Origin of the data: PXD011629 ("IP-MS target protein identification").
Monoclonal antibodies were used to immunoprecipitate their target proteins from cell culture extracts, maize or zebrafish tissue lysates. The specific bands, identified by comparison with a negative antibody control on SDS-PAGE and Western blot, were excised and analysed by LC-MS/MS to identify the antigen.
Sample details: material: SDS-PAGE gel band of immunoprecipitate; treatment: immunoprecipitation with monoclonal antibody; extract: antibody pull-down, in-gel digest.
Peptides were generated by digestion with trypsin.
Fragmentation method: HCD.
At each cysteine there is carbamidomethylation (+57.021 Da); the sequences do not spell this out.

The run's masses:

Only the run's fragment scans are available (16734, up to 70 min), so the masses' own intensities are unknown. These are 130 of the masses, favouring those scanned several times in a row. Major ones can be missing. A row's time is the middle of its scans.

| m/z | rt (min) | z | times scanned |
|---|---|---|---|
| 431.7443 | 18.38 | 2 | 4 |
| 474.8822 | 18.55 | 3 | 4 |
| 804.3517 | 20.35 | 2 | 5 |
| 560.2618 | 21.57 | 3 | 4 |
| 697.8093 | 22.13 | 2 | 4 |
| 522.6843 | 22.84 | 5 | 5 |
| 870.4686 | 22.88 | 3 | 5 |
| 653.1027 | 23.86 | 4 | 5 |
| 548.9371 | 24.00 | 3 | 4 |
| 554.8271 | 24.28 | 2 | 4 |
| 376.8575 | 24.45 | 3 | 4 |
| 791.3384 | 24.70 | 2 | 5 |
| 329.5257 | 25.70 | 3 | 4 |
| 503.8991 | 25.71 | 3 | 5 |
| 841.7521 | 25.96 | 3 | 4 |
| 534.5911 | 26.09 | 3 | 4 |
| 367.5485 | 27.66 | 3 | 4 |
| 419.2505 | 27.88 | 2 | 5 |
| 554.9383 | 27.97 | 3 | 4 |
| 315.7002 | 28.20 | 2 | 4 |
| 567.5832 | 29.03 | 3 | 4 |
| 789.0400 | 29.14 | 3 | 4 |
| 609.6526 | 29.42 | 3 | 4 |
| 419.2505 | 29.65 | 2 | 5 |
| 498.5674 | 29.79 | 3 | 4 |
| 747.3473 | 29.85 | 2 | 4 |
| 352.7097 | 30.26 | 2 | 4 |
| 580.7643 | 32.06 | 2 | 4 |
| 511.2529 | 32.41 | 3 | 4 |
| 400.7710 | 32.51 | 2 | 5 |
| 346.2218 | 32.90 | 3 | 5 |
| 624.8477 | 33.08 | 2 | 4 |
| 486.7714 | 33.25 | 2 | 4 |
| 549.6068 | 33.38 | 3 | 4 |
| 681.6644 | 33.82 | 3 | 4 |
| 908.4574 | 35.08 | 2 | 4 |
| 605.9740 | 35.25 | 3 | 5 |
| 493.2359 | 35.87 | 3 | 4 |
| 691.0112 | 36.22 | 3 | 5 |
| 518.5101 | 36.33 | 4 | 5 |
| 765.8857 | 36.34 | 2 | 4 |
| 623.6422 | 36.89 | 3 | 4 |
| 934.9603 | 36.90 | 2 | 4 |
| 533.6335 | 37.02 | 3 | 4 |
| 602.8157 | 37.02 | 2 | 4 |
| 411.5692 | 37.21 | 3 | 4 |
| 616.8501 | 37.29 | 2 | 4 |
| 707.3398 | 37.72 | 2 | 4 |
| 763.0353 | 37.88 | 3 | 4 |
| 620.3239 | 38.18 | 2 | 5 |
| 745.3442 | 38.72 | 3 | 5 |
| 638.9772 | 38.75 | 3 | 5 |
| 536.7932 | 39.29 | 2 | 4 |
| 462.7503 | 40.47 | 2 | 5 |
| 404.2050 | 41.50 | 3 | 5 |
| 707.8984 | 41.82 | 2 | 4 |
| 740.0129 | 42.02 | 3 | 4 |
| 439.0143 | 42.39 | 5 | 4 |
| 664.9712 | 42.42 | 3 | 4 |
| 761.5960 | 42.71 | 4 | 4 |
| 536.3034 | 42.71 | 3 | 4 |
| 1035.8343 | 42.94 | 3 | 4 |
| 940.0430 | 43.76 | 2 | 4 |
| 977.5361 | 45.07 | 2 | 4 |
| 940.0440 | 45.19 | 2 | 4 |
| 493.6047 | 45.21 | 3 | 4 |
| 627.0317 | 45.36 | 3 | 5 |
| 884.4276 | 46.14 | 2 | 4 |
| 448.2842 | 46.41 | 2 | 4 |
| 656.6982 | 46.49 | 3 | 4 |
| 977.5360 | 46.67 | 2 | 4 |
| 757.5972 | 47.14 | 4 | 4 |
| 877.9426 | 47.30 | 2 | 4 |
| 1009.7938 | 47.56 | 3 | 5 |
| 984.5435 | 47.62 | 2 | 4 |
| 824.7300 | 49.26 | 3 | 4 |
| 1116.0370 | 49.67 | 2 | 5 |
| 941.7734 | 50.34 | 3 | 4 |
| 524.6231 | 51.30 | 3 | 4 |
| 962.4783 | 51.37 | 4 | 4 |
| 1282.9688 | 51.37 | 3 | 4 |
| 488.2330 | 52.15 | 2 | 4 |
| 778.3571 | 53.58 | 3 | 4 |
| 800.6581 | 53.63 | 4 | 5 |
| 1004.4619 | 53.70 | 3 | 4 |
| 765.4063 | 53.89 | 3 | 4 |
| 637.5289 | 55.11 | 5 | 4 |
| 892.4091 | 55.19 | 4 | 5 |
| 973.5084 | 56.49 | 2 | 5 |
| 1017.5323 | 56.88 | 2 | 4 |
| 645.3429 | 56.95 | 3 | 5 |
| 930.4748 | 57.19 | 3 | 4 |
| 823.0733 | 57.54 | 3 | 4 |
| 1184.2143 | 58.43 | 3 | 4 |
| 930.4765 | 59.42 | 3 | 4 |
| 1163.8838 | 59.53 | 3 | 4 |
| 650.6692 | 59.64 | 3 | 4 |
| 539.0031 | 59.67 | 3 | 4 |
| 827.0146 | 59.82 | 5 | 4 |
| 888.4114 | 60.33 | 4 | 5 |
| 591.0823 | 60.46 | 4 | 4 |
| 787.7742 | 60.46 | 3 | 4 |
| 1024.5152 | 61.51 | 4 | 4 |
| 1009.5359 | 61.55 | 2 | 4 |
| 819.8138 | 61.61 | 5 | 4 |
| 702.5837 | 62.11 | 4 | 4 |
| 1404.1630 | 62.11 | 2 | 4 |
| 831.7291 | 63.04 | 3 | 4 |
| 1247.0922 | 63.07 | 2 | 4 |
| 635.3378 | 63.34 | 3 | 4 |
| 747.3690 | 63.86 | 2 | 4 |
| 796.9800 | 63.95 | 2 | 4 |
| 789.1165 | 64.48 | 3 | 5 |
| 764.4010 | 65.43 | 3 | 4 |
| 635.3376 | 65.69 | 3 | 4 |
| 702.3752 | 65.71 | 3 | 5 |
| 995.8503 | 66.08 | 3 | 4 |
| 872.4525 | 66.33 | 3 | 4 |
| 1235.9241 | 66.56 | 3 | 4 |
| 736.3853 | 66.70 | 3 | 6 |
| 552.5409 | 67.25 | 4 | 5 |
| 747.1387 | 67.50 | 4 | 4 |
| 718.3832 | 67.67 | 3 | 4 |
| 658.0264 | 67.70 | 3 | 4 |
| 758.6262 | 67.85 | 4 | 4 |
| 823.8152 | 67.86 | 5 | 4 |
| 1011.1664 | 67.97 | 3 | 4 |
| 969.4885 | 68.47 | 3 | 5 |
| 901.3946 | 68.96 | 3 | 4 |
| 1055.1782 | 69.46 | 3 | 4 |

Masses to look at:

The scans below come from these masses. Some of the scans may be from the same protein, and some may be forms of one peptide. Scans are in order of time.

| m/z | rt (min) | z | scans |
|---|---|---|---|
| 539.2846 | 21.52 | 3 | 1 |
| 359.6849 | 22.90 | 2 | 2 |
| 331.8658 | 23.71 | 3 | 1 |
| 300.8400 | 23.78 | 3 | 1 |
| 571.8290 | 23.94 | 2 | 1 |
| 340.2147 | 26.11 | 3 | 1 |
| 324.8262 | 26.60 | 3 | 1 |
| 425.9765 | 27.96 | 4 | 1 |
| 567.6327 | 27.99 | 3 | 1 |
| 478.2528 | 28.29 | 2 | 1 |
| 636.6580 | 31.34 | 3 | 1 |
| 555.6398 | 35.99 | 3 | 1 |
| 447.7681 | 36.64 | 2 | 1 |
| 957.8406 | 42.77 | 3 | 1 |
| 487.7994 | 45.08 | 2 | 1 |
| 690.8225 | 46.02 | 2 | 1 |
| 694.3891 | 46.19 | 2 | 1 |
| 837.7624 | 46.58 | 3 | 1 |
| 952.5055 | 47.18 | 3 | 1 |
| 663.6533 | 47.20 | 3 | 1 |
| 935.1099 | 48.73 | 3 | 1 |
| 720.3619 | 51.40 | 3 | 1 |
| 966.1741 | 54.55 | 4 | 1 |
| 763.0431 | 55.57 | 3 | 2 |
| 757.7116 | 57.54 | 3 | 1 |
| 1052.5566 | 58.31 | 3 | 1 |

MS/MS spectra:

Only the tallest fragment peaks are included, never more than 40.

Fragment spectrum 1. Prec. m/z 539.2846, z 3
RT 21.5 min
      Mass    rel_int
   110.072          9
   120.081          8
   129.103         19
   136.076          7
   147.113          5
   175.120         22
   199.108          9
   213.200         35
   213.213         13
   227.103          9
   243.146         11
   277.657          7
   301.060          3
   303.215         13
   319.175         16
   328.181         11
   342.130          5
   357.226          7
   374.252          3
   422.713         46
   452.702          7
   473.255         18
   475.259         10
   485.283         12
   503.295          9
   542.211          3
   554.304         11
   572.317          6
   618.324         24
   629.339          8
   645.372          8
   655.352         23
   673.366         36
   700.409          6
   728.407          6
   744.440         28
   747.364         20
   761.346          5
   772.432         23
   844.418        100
Call: RTVQSTVPEDAEKR
Confidence: 0.99
Interpreted peaks: 175.120 y1+ | 303.215 y2+ | 503.295 y4+ | 618.324 y5+ | 747.364 y6+ | 844.418 y7+ | 422.713 y7++ | 357.226 b3+ | 485.283 b4+ | 243.146 b4++ | 572.317 b5+ | 673.366 b6+ | 772.432 b7+ | 554.304 b5-H2O+ | 277.657 b5-H2O++ | 655.352 b6-H2O+ | 328.181 b6-H2O++ | 645.372 a6+ | 744.440 a7+ | 199.108 internal PE-CO | 227.103 internal PE | 342.130 internal PED | 542.211 internal PEDAE

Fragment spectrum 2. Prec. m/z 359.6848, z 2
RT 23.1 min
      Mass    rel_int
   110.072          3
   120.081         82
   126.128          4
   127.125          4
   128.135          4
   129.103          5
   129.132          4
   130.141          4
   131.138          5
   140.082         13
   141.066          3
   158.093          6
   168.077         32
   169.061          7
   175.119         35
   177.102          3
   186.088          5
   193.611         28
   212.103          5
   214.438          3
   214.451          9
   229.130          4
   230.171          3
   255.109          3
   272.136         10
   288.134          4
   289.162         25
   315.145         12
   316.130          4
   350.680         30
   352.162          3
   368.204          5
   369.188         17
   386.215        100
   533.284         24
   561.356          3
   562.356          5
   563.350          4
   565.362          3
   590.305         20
Call: AGGFPNR
Confidence: 0.55
Close rivals: NAFPGGR - 0.40
Interpreted peaks (best match): 175.119 y1+ | 289.162 y2+ | 386.215 y3+ | 533.284 y4+ | 590.305 y5+ | 186.088 b3+ | 272.136 y2-NH3+ | 368.204 y3-H2O+ | 369.188 y3-NH3+ | 168.077 b3-H2O+ | 315.145 b4-H2O+ | 158.093 a3+ | 350.680 precursor-H2O++ | 212.103 internal PN | 120.081 immonium F

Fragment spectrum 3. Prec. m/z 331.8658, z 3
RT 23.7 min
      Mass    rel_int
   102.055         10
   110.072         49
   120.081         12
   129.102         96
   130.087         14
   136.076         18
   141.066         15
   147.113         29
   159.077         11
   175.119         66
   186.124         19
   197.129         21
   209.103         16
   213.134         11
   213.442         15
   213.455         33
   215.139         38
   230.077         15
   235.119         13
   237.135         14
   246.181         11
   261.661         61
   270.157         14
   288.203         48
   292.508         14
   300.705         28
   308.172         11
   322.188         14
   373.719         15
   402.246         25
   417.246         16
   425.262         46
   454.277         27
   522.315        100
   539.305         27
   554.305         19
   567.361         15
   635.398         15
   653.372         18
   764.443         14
Call: TKELPHLR
Confidence: 0.99
Interpreted peaks: 175.119 y1+ | 288.203 y2+ | 425.262 y3+ | 213.134 y3++ | 522.315 y4+ | 261.661 y4++ | 635.398 y5+ | 764.443 y6+ | 373.719 y6-H2O++ | 235.119 internal PH | 102.055 immonium E | 110.072 immonium H

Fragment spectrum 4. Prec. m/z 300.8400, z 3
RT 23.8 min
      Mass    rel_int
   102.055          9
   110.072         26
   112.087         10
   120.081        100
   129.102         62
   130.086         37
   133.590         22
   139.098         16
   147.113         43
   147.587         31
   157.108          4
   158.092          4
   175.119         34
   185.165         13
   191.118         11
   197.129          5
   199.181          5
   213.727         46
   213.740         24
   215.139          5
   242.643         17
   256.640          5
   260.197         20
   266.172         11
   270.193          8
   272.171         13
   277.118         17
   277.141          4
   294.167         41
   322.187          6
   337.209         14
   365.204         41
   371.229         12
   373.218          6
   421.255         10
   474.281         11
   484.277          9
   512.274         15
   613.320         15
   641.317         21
Call: RHAFELK
Confidence: 0.99
Interpreted peaks: 147.113 y1+ | 260.197 y2+ | 294.167 b2+ | 147.587 b2++ | 365.204 b3+ | 512.274 b4+ | 256.640 b4++ | 641.317 b5+ | 129.102 y1-H2O+ | 130.086 y1-NH3+ | 371.229 y3-H2O+ | 277.141 b2-NH3+ | 266.172 a2+ | 337.209 a3+ | 484.277 a4+ | 613.320 a5+ | 277.118 internal FE | 102.055 immonium E | 110.072 immonium H | 112.087 immonium R-NH3 | 120.081 immonium F

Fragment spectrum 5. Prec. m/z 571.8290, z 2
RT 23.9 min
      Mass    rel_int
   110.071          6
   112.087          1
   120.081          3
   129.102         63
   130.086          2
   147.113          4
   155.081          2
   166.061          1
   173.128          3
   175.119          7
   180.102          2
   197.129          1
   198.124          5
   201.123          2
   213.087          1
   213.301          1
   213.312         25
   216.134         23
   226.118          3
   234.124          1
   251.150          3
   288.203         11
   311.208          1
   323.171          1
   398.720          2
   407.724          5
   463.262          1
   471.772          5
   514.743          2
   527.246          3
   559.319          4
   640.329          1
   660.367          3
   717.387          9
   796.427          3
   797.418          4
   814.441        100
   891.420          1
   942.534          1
Call: LSKPGTAAELR
Confidence: 0.99
Interpreted peaks: 175.119 y1+ | 288.203 y2+ | 559.319 y5+ | 660.367 y6+ | 717.387 y7+ | 814.441 y8+ | 407.724 y8++ | 942.534 y9+ | 471.772 y9++ | 201.123 b2+ | 796.427 y8-H2O+ | 797.418 y8-NH3+ | 398.720 y8-H2O++ | 463.262 y9-NH3++ | 311.208 b3-H2O+ | 173.128 a2+ | 155.081 internal PG | 198.124 internal SK-H2O | 216.134 internal SK | 527.246 internal PGTAAE | 112.087 immonium R-NH3

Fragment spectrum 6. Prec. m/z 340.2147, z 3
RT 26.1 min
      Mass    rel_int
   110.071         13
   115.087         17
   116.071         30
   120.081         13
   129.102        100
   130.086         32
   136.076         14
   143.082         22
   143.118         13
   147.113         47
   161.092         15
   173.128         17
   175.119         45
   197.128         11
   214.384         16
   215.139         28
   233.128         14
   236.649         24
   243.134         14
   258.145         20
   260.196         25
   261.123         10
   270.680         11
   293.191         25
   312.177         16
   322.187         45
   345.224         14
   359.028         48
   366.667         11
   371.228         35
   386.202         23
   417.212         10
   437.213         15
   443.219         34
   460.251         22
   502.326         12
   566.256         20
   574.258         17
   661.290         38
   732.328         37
Call: KKPYLELK
Confidence: 0.99
Interpreted peaks: 147.113 y1+ | 260.196 y2+ | 502.326 y4+ | 129.102 b2++ | 130.086 y1-NH3+ | 371.228 y3-H2O+ | 136.076 immonium Y

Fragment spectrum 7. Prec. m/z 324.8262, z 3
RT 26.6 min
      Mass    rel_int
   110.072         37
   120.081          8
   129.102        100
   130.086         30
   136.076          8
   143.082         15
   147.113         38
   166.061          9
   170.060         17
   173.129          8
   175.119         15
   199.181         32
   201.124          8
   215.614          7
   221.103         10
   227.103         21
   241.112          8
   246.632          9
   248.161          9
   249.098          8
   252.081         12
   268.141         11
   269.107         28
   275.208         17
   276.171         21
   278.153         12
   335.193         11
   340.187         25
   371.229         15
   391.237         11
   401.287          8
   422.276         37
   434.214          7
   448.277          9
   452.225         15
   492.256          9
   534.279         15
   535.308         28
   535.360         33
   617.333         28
Call: SMHPELMK
Confidence: 0.99
Interpreted peaks: 147.113 y1+ | 278.153 y2+ | 391.237 y3+ | 617.333 y5+ | 129.102 y1-H2O+ | 130.086 y1-NH3+ | 434.214 y7-H2O++ | 340.187 internal PEL | 110.072 immonium H

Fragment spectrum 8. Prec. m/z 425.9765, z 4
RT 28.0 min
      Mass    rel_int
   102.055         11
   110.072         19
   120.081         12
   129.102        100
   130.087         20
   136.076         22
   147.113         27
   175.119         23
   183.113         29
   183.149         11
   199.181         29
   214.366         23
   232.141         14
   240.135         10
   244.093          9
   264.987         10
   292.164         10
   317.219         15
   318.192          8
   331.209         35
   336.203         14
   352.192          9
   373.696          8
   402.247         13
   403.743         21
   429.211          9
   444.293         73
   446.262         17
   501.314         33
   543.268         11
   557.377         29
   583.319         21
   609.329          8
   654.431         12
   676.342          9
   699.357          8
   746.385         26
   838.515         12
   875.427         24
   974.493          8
Call: LIKEDQVEYHEGLK
Confidence: 0.99
Interpreted peaks: 147.113 y1+ | 317.219 y3+ | 446.262 y4+ | 583.319 y5+ | 292.164 y5++ | 746.385 y6+ | 373.696 y6++ | 875.427 y7+ | 974.493 y8+ | 129.102 y1-H2O+ | 130.087 y1-NH3+ | 429.211 y7-H2O++ | 543.268 y9-NH3++ | 199.181 a2+ | 102.055 immonium E | 110.072 immonium H | 136.076 immonium Y

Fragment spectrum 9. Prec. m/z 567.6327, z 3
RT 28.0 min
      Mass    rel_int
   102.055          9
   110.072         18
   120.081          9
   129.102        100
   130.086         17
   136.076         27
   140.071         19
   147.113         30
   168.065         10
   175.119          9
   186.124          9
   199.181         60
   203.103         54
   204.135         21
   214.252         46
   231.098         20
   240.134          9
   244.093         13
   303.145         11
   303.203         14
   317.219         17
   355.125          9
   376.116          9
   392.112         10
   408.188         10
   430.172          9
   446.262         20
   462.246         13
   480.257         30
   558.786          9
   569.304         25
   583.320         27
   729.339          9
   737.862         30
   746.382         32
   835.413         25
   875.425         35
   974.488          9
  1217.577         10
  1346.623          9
Same neutral mass as scan 8, at another charge and at about the same time. Shared peaks include that scan's y1+, y3+, y4+, y5+, y6+, y7+ and y8+.
Call: LIKEDQVEYHEGLK
Confidence: 0.98
Interpreted peaks: 147.113 y1+ | 317.219 y3+ | 446.262 y4+ | 583.320 y5+ | 746.382 y6+ | 875.425 y7+ | 974.488 y8+ | 1217.577 y10+ | 1346.623 y11+ | 737.862 y12++ | 129.102 y1-H2O+ | 130.086 y1-NH3+ | 199.181 a2+ | 244.093 internal DQ | 430.172 internal EYH | 102.055 immonium E | 110.072 immonium H | 136.076 immonium Y

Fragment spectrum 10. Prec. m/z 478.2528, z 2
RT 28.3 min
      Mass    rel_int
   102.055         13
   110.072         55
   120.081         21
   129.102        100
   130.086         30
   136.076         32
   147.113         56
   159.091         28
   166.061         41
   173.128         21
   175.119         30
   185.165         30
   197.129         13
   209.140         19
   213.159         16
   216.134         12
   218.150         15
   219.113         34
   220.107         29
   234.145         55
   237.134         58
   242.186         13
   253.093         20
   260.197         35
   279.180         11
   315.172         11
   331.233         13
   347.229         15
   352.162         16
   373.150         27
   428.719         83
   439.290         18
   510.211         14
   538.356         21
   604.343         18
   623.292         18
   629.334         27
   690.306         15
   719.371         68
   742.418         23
Call: VHDAWLSK
Confidence: 0.99
Interpreted peaks: 147.113 y1+ | 234.145 y2+ | 347.229 y3+ | 604.343 y5+ | 719.371 y6+ | 428.719 y7++ | 237.134 b2+ | 352.162 b3+ | 129.102 y1-H2O+ | 130.086 y1-NH3+ | 216.134 y2-H2O+ | 209.140 a2+ | 253.093 internal HD | 373.150 internal DAW | 510.211 internal HDAW | 110.072 immonium H | 159.091 immonium W

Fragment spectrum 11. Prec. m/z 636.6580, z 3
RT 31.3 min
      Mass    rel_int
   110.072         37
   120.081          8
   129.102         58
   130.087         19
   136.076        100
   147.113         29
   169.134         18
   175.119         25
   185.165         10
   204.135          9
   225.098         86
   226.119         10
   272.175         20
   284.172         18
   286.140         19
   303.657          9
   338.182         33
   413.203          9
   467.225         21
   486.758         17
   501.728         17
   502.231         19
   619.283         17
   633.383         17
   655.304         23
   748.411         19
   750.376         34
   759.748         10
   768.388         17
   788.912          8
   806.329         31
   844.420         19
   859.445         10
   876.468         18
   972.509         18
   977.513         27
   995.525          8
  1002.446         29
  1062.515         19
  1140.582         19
Call: SHLESTIYTQDLHVHK
Confidence: 0.99
Interpreted peaks: 147.113 y1+ | 284.172 y2+ | 633.383 y5+ | 748.411 y6+ | 876.468 y7+ | 977.513 y8+ | 1140.582 y9+ | 225.098 b2+ | 338.182 b3+ | 467.225 b4+ | 655.304 b6+ | 768.388 b7+ | 129.102 y1-H2O+ | 130.087 y1-NH3+ | 859.445 y7-NH3+ | 750.376 b7-H2O+ | 110.072 immonium H | 136.076 immonium Y

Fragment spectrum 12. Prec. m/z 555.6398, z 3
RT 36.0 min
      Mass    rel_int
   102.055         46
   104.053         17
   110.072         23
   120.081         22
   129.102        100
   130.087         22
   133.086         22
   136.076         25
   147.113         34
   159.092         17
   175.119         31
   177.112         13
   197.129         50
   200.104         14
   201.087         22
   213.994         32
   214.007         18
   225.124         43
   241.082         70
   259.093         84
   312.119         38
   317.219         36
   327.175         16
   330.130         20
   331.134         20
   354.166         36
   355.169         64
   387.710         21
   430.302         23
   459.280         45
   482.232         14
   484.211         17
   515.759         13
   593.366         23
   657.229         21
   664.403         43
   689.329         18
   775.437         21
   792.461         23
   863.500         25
Call: MKDKGEIAQAYIGLK
Confidence: 0.99
Interpreted peaks: 147.113 y1+ | 317.219 y3+ | 430.302 y4+ | 593.366 y5+ | 664.403 y6+ | 792.461 y7+ | 863.500 y8+ | 689.329 b6+ | 129.102 y1-H2O+ | 130.087 y1-NH3+ | 775.437 y7-NH3+ | 102.055 immonium E | 104.053 immonium M | 136.076 immonium Y

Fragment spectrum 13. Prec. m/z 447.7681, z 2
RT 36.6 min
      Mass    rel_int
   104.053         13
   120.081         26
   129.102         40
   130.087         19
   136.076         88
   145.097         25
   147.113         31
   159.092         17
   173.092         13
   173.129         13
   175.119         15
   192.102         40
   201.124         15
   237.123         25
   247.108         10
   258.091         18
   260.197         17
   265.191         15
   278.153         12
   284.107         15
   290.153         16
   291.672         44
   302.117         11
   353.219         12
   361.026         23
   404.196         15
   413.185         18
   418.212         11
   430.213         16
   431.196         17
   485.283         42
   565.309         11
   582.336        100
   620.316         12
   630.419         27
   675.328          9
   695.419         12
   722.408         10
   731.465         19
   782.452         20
Call: YTAISVIK
Confidence: 0.99
Interpreted peaks: 147.113 y1+ | 260.197 y2+ | 630.419 y6+ | 731.465 y7+ | 129.102 y1-H2O+ | 130.087 y1-NH3+ | 247.108 b2-H2O+ | 237.123 a2+ | 136.076 immonium Y

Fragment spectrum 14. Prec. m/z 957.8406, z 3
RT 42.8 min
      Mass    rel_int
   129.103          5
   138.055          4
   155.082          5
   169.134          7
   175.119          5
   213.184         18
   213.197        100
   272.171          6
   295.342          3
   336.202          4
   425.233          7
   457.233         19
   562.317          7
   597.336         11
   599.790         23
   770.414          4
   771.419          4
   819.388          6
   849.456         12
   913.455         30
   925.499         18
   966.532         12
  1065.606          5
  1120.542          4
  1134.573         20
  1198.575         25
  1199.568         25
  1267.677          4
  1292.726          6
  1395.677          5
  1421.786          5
Call: KAVQGGGATPVVGAVQGPVPGMPPM[Oxidation]TQAPR
Confidence: 0.90
Interpreted peaks: 175.119 y1+ | 272.171 y2+ | 913.455 y8+ | 457.233 y8++ | 1198.575 y11+ | 599.790 y11++ | 770.414 b9+ | 966.532 b11+ | 1065.606 b12+ | 597.336 b14++ | 1292.726 b15+ | 1134.573 y11-CH4SO+ | 849.456 b10-H2O+ | 425.233 b10-H2O++ | 155.082 internal GP | 1199.568 y11+ M+1

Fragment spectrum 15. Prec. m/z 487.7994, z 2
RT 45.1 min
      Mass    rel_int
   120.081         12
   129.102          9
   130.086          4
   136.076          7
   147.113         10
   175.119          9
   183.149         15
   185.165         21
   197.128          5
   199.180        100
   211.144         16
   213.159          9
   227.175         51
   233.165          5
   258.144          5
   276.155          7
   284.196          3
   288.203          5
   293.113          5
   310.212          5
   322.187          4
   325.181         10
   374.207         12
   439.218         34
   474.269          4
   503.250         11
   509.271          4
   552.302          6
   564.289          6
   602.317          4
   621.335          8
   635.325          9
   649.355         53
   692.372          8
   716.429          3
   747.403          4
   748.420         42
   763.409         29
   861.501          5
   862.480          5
Call: LIVPIYEK
Confidence: 0.99
Interpreted peaks: 147.113 y1+ | 276.155 y2+ | 439.218 y3+ | 552.302 y4+ | 649.355 y5+ | 325.181 y5++ | 748.420 y6+ | 861.501 y7+ | 227.175 b2+ | 129.102 y1-H2O+ | 130.086 y1-NH3+ | 258.144 y2-H2O+ | 199.180 a2+ | 183.149 internal PI-CO | 185.165 internal IV-CO | 197.128 internal VP | 211.144 internal PI | 213.159 internal IV | 293.113 internal YE | 310.212 internal IVP | 374.207 internal PIY | 503.250 internal PIYE | 136.076 immonium Y

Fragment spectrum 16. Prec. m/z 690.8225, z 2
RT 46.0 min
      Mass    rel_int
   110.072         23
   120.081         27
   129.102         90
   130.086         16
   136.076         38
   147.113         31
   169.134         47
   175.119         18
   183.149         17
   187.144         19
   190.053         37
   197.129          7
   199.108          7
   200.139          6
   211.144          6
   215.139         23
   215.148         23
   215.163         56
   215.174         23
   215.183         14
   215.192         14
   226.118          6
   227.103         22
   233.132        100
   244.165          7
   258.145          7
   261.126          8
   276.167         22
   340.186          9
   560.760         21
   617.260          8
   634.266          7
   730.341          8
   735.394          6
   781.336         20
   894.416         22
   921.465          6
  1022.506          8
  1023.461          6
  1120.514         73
Call: M[Oxidation]LPELFQDDEK
Confidence: 0.99
Interpreted peaks: 147.113 y1+ | 634.266 y5+ | 781.336 y6+ | 894.416 y7+ | 1023.461 y8+ | 1120.514 y9+ | 560.760 y9++ | 261.126 b2+ | 129.102 y1-H2O+ | 130.086 y1-NH3+ | 258.145 y2-H2O+ | 197.129 b2-CH4SO+ | 233.132 a2+ | 340.186 internal LPE | 730.341 internal PELFQD | 120.081 immonium F

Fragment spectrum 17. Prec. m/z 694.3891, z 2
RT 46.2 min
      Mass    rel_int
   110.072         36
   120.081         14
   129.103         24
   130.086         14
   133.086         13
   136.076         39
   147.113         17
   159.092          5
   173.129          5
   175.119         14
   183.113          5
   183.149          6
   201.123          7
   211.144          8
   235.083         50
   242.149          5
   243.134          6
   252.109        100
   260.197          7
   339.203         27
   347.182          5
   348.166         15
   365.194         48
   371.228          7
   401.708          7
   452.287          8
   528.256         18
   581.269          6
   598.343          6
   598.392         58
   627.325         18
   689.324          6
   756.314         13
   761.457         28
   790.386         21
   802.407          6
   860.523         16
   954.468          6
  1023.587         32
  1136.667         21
Call: NHLYVYPLQLK
Confidence: 0.99
Interpreted peaks: 147.113 y1+ | 260.197 y2+ | 598.392 y5+ | 761.457 y6+ | 860.523 y7+ | 1023.587 y8+ | 1136.667 y9+ | 252.109 b2+ | 365.194 b3+ | 528.256 b4+ | 627.325 b5+ | 790.386 b6+ | 129.103 y1-H2O+ | 130.086 y1-NH3+ | 371.228 y3-NH3+ | 235.083 b2-NH3+ | 347.182 b3-H2O+ | 348.166 b3-NH3+ | 183.149 internal PL-CO | 211.144 internal PL | 242.149 internal LQ | 339.203 internal PLQ | 452.287 internal PLQL | 110.072 immonium H | 136.076 immonium Y

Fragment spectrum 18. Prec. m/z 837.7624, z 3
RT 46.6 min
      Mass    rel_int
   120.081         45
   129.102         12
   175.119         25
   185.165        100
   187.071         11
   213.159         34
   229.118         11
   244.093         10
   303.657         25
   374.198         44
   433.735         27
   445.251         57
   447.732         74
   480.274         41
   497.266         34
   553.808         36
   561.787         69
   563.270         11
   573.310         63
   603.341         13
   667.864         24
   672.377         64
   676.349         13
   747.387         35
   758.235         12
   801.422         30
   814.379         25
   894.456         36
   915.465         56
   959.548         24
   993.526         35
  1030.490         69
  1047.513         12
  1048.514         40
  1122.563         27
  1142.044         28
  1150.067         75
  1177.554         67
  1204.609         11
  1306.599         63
Call: LVPGRHDIAFVEFDNEVQAGAAR
Confidence: 0.99
Interpreted peaks: 175.119 y1+ | 445.251 y5+ | 573.310 y6+ | 672.377 y7+ | 801.422 y8+ | 915.465 y9+ | 1030.490 y10+ | 1177.554 y11+ | 1306.599 y12+ | 1150.067 y21++ | 213.159 b2+ | 959.548 b9+ | 480.274 b9++ | 553.808 b10++ | 603.341 b11++ | 667.864 b12++ | 185.165 a2+ | 229.118 internal DI | 244.093 internal NE | 563.270 internal PGRHD | 676.349 internal PGRHDI | 120.081 immonium F

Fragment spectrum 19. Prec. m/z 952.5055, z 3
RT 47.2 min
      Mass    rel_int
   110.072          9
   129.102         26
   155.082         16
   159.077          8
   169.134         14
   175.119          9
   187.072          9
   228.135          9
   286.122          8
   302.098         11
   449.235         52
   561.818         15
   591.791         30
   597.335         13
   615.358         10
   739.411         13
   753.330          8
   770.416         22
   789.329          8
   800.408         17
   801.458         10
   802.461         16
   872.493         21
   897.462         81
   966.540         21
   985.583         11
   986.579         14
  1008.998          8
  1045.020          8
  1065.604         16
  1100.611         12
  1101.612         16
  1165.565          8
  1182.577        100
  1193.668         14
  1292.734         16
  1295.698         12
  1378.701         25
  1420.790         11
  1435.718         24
Compared with scan 14, this peptide measures about 16.01 Da lighter. The peaks in common include that scan's b9+, b11+, b12+, b14++, b15+ and y1+. Shifted by that mass, divided by the ion's charge: that scan's y8+ to 897.462, y8++ to 449.235, y11+ to 1182.577, y11++ to 591.791.
Call: KAVQGGGATPVVGAVQGPVPGMPPMTQAPR
Confidence: 0.90
Interpreted peaks: 175.119 y1+ | 800.408 y7+ | 897.462 y8+ | 449.235 y8++ | 1182.577 y11+ | 591.791 y11++ | 1378.701 y13+ | 1435.718 y14+ | 770.416 b9+ | 966.540 b11+ | 1065.604 b12+ | 561.818 b13++ | 1193.668 b14+ | 597.335 b14++ | 1292.734 b15+ | 1420.790 b16+ | 739.411 b17++ | 155.082 internal GP | 228.135 internal VQ | 286.122 internal PGM
Probable second peptide in the scan: DADETKEWIEEKNQALNTDNYGHDLASVQALQR (4+), giving 187.072 b2+ | 302.098 b3+ | 615.358 y5+ | 789.329 b7+ | 801.458 y7+ | 872.493 y8+ | 985.583 y9+ | 1100.611 y10+

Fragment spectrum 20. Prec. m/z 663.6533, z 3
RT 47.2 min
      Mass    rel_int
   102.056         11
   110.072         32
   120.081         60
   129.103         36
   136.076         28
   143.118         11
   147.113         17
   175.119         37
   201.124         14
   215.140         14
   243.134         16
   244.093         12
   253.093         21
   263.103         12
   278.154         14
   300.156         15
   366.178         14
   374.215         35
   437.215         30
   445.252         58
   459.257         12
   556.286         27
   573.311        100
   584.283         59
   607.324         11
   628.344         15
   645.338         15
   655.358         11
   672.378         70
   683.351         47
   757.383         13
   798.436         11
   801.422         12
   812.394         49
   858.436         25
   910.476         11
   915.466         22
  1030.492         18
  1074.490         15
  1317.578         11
Against scan 18, the neutral mass is about 522.33 Da lighter. The peaks in common include scan 18's y1+, y5+, y6+, y7+, y8+, y9+ and y10+. Shifted by that mass: that scan's b9+ to 437.215 (b4+ here).
Call: HDIAFVEFDNEVQAGAAR
Confidence: 0.99
Interpreted peaks: 175.119 y1+ | 374.215 y4+ | 445.252 y5+ | 573.311 y6+ | 672.378 y7+ | 801.422 y8+ | 915.466 y9+ | 1030.492 y10+ | 253.093 b2+ | 366.178 b3+ | 437.215 b4+ | 584.283 b5+ | 683.351 b6+ | 812.394 b7+ | 1074.490 b9+ | 1317.578 b11+ | 556.286 y6-NH3+ | 655.358 y7-NH3+ | 244.093 internal NE | 263.103 internal FD | 300.156 internal DIA | 102.056 immonium E | 110.072 immonium H | 120.081 immonium F

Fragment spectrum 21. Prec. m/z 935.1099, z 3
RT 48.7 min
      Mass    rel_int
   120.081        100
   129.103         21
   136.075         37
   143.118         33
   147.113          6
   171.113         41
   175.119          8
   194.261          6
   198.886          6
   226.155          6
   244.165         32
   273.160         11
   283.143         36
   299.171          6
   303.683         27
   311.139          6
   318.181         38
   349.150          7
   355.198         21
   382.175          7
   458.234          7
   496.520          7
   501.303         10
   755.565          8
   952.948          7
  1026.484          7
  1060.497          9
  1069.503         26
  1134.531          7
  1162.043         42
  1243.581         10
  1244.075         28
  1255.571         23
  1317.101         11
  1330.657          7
Call: VAFYGQSFFEEEDGKEYIYKEPK
Confidence: 0.90
Interpreted peaks: 147.113 y1+ | 244.165 y2+ | 501.303 y4+ | 1069.503 y17++ | 1162.043 y19++ | 1243.581 y20++ | 1317.101 y21++ | 171.113 b2+ | 318.181 b3+ | 129.103 y1-H2O+ | 226.155 y2-H2O+ | 355.198 y3-H2O+ | 1060.497 y17-H2O++ | 143.118 a2+ | 283.143 internal FY-CO | 311.139 internal FY | 349.150 internal YGQ | 382.175 internal AFY | 120.081 immonium F | 136.075 immonium Y | 1244.075 y20++ M+1

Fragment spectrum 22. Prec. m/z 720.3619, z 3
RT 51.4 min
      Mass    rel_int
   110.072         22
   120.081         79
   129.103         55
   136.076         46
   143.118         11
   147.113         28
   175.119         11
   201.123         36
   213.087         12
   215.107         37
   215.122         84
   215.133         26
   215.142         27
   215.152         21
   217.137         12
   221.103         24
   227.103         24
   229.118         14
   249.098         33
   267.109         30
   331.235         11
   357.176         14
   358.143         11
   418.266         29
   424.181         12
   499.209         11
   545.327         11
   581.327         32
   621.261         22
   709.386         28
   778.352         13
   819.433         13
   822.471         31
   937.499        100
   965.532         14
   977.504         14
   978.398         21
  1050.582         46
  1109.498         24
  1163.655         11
Call: EHEKDPEMLIDLQYSLAK
Confidence: 0.99
Interpreted peaks: 147.113 y1+ | 331.235 y3+ | 418.266 y4+ | 581.327 y5+ | 709.386 y6+ | 822.471 y7+ | 937.499 y8+ | 1050.582 y9+ | 267.109 b2+ | 1109.498 b9+ | 129.103 y1-H2O+ | 201.123 y2-NH3+ | 249.098 b2-H2O+ | 621.261 b5-H2O+ | 424.181 b7-H2O++ | 978.398 b8-H2O+ | 213.087 internal DP | 227.103 internal PE | 229.118 internal ID | 357.176 internal DLQ | 358.143 internal PEM | 110.072 immonium H | 136.076 immonium Y

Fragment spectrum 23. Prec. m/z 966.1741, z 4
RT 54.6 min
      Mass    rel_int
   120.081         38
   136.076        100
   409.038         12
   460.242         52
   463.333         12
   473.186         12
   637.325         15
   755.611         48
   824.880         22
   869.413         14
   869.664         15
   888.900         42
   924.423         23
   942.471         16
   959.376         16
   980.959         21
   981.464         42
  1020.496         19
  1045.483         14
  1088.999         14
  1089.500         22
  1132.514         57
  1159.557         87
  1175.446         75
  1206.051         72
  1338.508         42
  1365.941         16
Call: TDSTHSSNESEYIFSSEIAEMEDIPSRTEEPSEK
Confidence: 0.90
Interpreted peaks: 460.242 y4+ | 1159.557 y10+ | 888.900 y15++ | 924.423 y16++ | 980.959 y17++ | 1045.483 y18++ | 1088.999 y19++ | 1132.514 y20++ | 1206.051 y21++ | 959.376 b9+ | 1175.446 b11+ | 1338.508 b12+ | 120.081 immonium F | 136.076 immonium Y | 981.464 y17++ M+1 | 1089.500 y19++ M+1

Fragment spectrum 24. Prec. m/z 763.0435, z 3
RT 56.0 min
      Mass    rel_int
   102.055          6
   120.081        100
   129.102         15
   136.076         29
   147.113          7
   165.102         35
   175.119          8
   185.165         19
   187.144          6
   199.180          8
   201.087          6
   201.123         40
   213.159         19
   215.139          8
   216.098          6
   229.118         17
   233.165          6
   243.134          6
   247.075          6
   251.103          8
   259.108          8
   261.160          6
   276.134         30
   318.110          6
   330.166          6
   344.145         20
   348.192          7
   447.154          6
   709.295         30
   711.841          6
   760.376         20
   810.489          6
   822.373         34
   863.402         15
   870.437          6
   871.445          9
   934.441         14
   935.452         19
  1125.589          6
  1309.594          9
Call: FQESLFIINNFANSDRPM[Oxidation]K
Confidence: 0.90
Interpreted peaks: 147.113 y1+ | 863.402 y7+ | 934.441 y8+ | 1309.594 y11+ | 711.841 y12++ | 276.134 b2+ | 129.102 y1-H2O+ | 870.437 y8-CH4SO+ | 259.108 b2-NH3+ | 330.166 internal ESL | 348.192 internal SLF | 102.055 immonium E | 120.081 immonium F

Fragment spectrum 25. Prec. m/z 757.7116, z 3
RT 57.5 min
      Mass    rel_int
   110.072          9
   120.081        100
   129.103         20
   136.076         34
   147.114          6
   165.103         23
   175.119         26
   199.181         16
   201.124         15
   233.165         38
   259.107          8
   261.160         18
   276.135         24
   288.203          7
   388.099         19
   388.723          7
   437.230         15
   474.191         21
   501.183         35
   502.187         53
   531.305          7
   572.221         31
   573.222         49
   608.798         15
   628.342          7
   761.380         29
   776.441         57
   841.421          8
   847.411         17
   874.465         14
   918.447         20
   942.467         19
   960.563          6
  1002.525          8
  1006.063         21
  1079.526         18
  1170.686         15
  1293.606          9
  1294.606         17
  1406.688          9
Compared with scan 24, this peptide measures about 16.00 Da lighter. Shared peaks include scan 24's b2+ and y1+. Moved by the same mass: that scan's y7+ to 847.411, y8+ to 918.447, y11+ to 1293.606.
Call: FQESLFIINNFANSDRPMK
Confidence: 0.90
Interpreted peaks: 147.114 y1+ | 531.305 y4+ | 847.411 y7+ | 918.447 y8+ | 1293.606 y11+ | 1406.688 y12+ | 276.135 b2+ | 129.103 y1-H2O+ | 259.107 b2-NH3+ | 120.081 immonium F
Probable second peptide in the scan: LFTTVRPLIEVQLSEEQIR (3+), giving 175.119 y1+ | 261.160 b2+ | 288.203 y2+ | 761.380 y6+ | 874.465 y7+ | 1002.525 y8+ | 1170.686 b10+

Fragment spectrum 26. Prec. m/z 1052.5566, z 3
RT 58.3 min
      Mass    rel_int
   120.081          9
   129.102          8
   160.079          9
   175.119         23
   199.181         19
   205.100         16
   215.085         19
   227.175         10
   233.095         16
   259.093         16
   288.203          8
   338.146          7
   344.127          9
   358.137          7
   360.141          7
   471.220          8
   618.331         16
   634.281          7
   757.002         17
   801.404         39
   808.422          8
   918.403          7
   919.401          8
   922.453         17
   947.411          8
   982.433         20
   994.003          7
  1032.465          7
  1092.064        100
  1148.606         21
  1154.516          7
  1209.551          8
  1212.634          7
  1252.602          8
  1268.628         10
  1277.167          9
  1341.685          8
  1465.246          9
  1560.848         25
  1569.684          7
Call: IITFEQQLPVSANLPPGYLNLNDAESRR
Confidence: 0.90
Interpreted peaks: 175.119 y1+ | 618.331 y5+ | 801.404 y14++ | 994.003 y18++ | 1092.064 y20++ | 1148.606 y21++ | 1212.634 y22++ | 1465.246 y26++ | 227.175 b2+ | 199.181 a2+ | 120.081 immonium F

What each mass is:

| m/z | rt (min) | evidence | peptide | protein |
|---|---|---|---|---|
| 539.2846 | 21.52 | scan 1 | RTVQSTVPEDAEKR | DOCK11 |
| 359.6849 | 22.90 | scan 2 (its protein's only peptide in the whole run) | AGGFPNR (uncertain) | Protocadherin gamma-C3 (A0A286YBK8), if the peptide is right (rests on one peptide) |
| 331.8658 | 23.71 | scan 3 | TKELPHLR | MYO5A |
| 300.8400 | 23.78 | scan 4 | RHAFELK | DOCK11 |
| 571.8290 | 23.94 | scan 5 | LSKPGTAAELR | DOCK11 (or a close relative) |
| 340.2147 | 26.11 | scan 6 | KKPYLELK | USP4 |
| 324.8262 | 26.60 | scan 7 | SMHPELMK | DOCK11 |
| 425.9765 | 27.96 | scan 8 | LIKEDQVEYHEGLK | DOCK11 |
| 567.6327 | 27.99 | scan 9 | LIKEDQVEYHEGLK | DOCK11 |
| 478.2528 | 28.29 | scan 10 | VHDAWLSK | DOCK11 |
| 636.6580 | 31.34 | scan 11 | SHLESTIYTQDLHVHK | DOCK11 |
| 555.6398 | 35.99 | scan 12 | MKDKGEIAQAYIGLK | MYO5A |
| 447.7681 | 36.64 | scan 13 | YTAISVIK | DOCK11 |
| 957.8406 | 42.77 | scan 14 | KAVQGGGATPVVGAVQGPVPGMPPM[Oxidation]TQAPR | SNRPA |
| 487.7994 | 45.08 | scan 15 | LIVPIYEK | DOCK11 |
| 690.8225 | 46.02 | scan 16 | M[Oxidation]LPELFQDDEK | MYO5A |
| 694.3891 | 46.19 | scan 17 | NHLYVYPLQLK | DOCK11 |
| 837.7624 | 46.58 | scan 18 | LVPGRHDIAFVEFDNEVQAGAAR | SNRPA |
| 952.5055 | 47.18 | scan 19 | KAVQGGGATPVVGAVQGPVPGMPPMTQAPR | SNRPA |
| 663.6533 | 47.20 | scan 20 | HDIAFVEFDNEVQAGAAR | SNRPA |
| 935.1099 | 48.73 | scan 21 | VAFYGQSFFEEEDGKEYIYKEPK | DOCK11 |
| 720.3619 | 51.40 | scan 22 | EHEKDPEMLIDLQYSLAK | DOCK11 |
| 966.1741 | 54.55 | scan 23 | TDSTHSSNESEYIFSSEIAEMEDIPSRTEEPSEK | MYO5A |
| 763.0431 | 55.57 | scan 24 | FQESLFIINNFANSDRPM[Oxidation]K | DOCK11 |
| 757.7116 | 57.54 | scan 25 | FQESLFIINNFANSDRPMK | DOCK11 |
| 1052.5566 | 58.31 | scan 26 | IITFEQQLPVSANLPPGYLNLNDAESRR | DOCK11 |

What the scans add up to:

- Scans 1, 4, 5, 7, 8, 9, 10, 11, 13, 15, 17, 21, 22, 24, 25 and 26: 14 peptides of Dedicator of cytokinesis protein 11 (DOCK11, Q5JSL3, Homo sapiens). These scans cover residues 11-21, 82-95, 237-243, 310-317, 641-651, 768-795, 815-830, 1135-1142, 1335-1342, 1547-1565, 1592-1609, 1721-1728, 1766-1788 and 2004-2017 of its 2073 residues. 1 of the peptides could also come from a close relative.
- Scans 3, 12, 16 and 23: 4 peptides of Unconventional myosin-Va (MYO5A, Q9Y4I1, Homo sapiens). These scans cover residues 56-63, 587-597, 1113-1146 and 1302-1316 of its 1855 residues.
- Scans 14, 18, 19 and 20: 3 peptides of U1 small nuclear ribonucleoprotein A (SNRPA, P09012, Homo sapiens). These scans cover residues 123-152 and 239-261 of its 282 residues.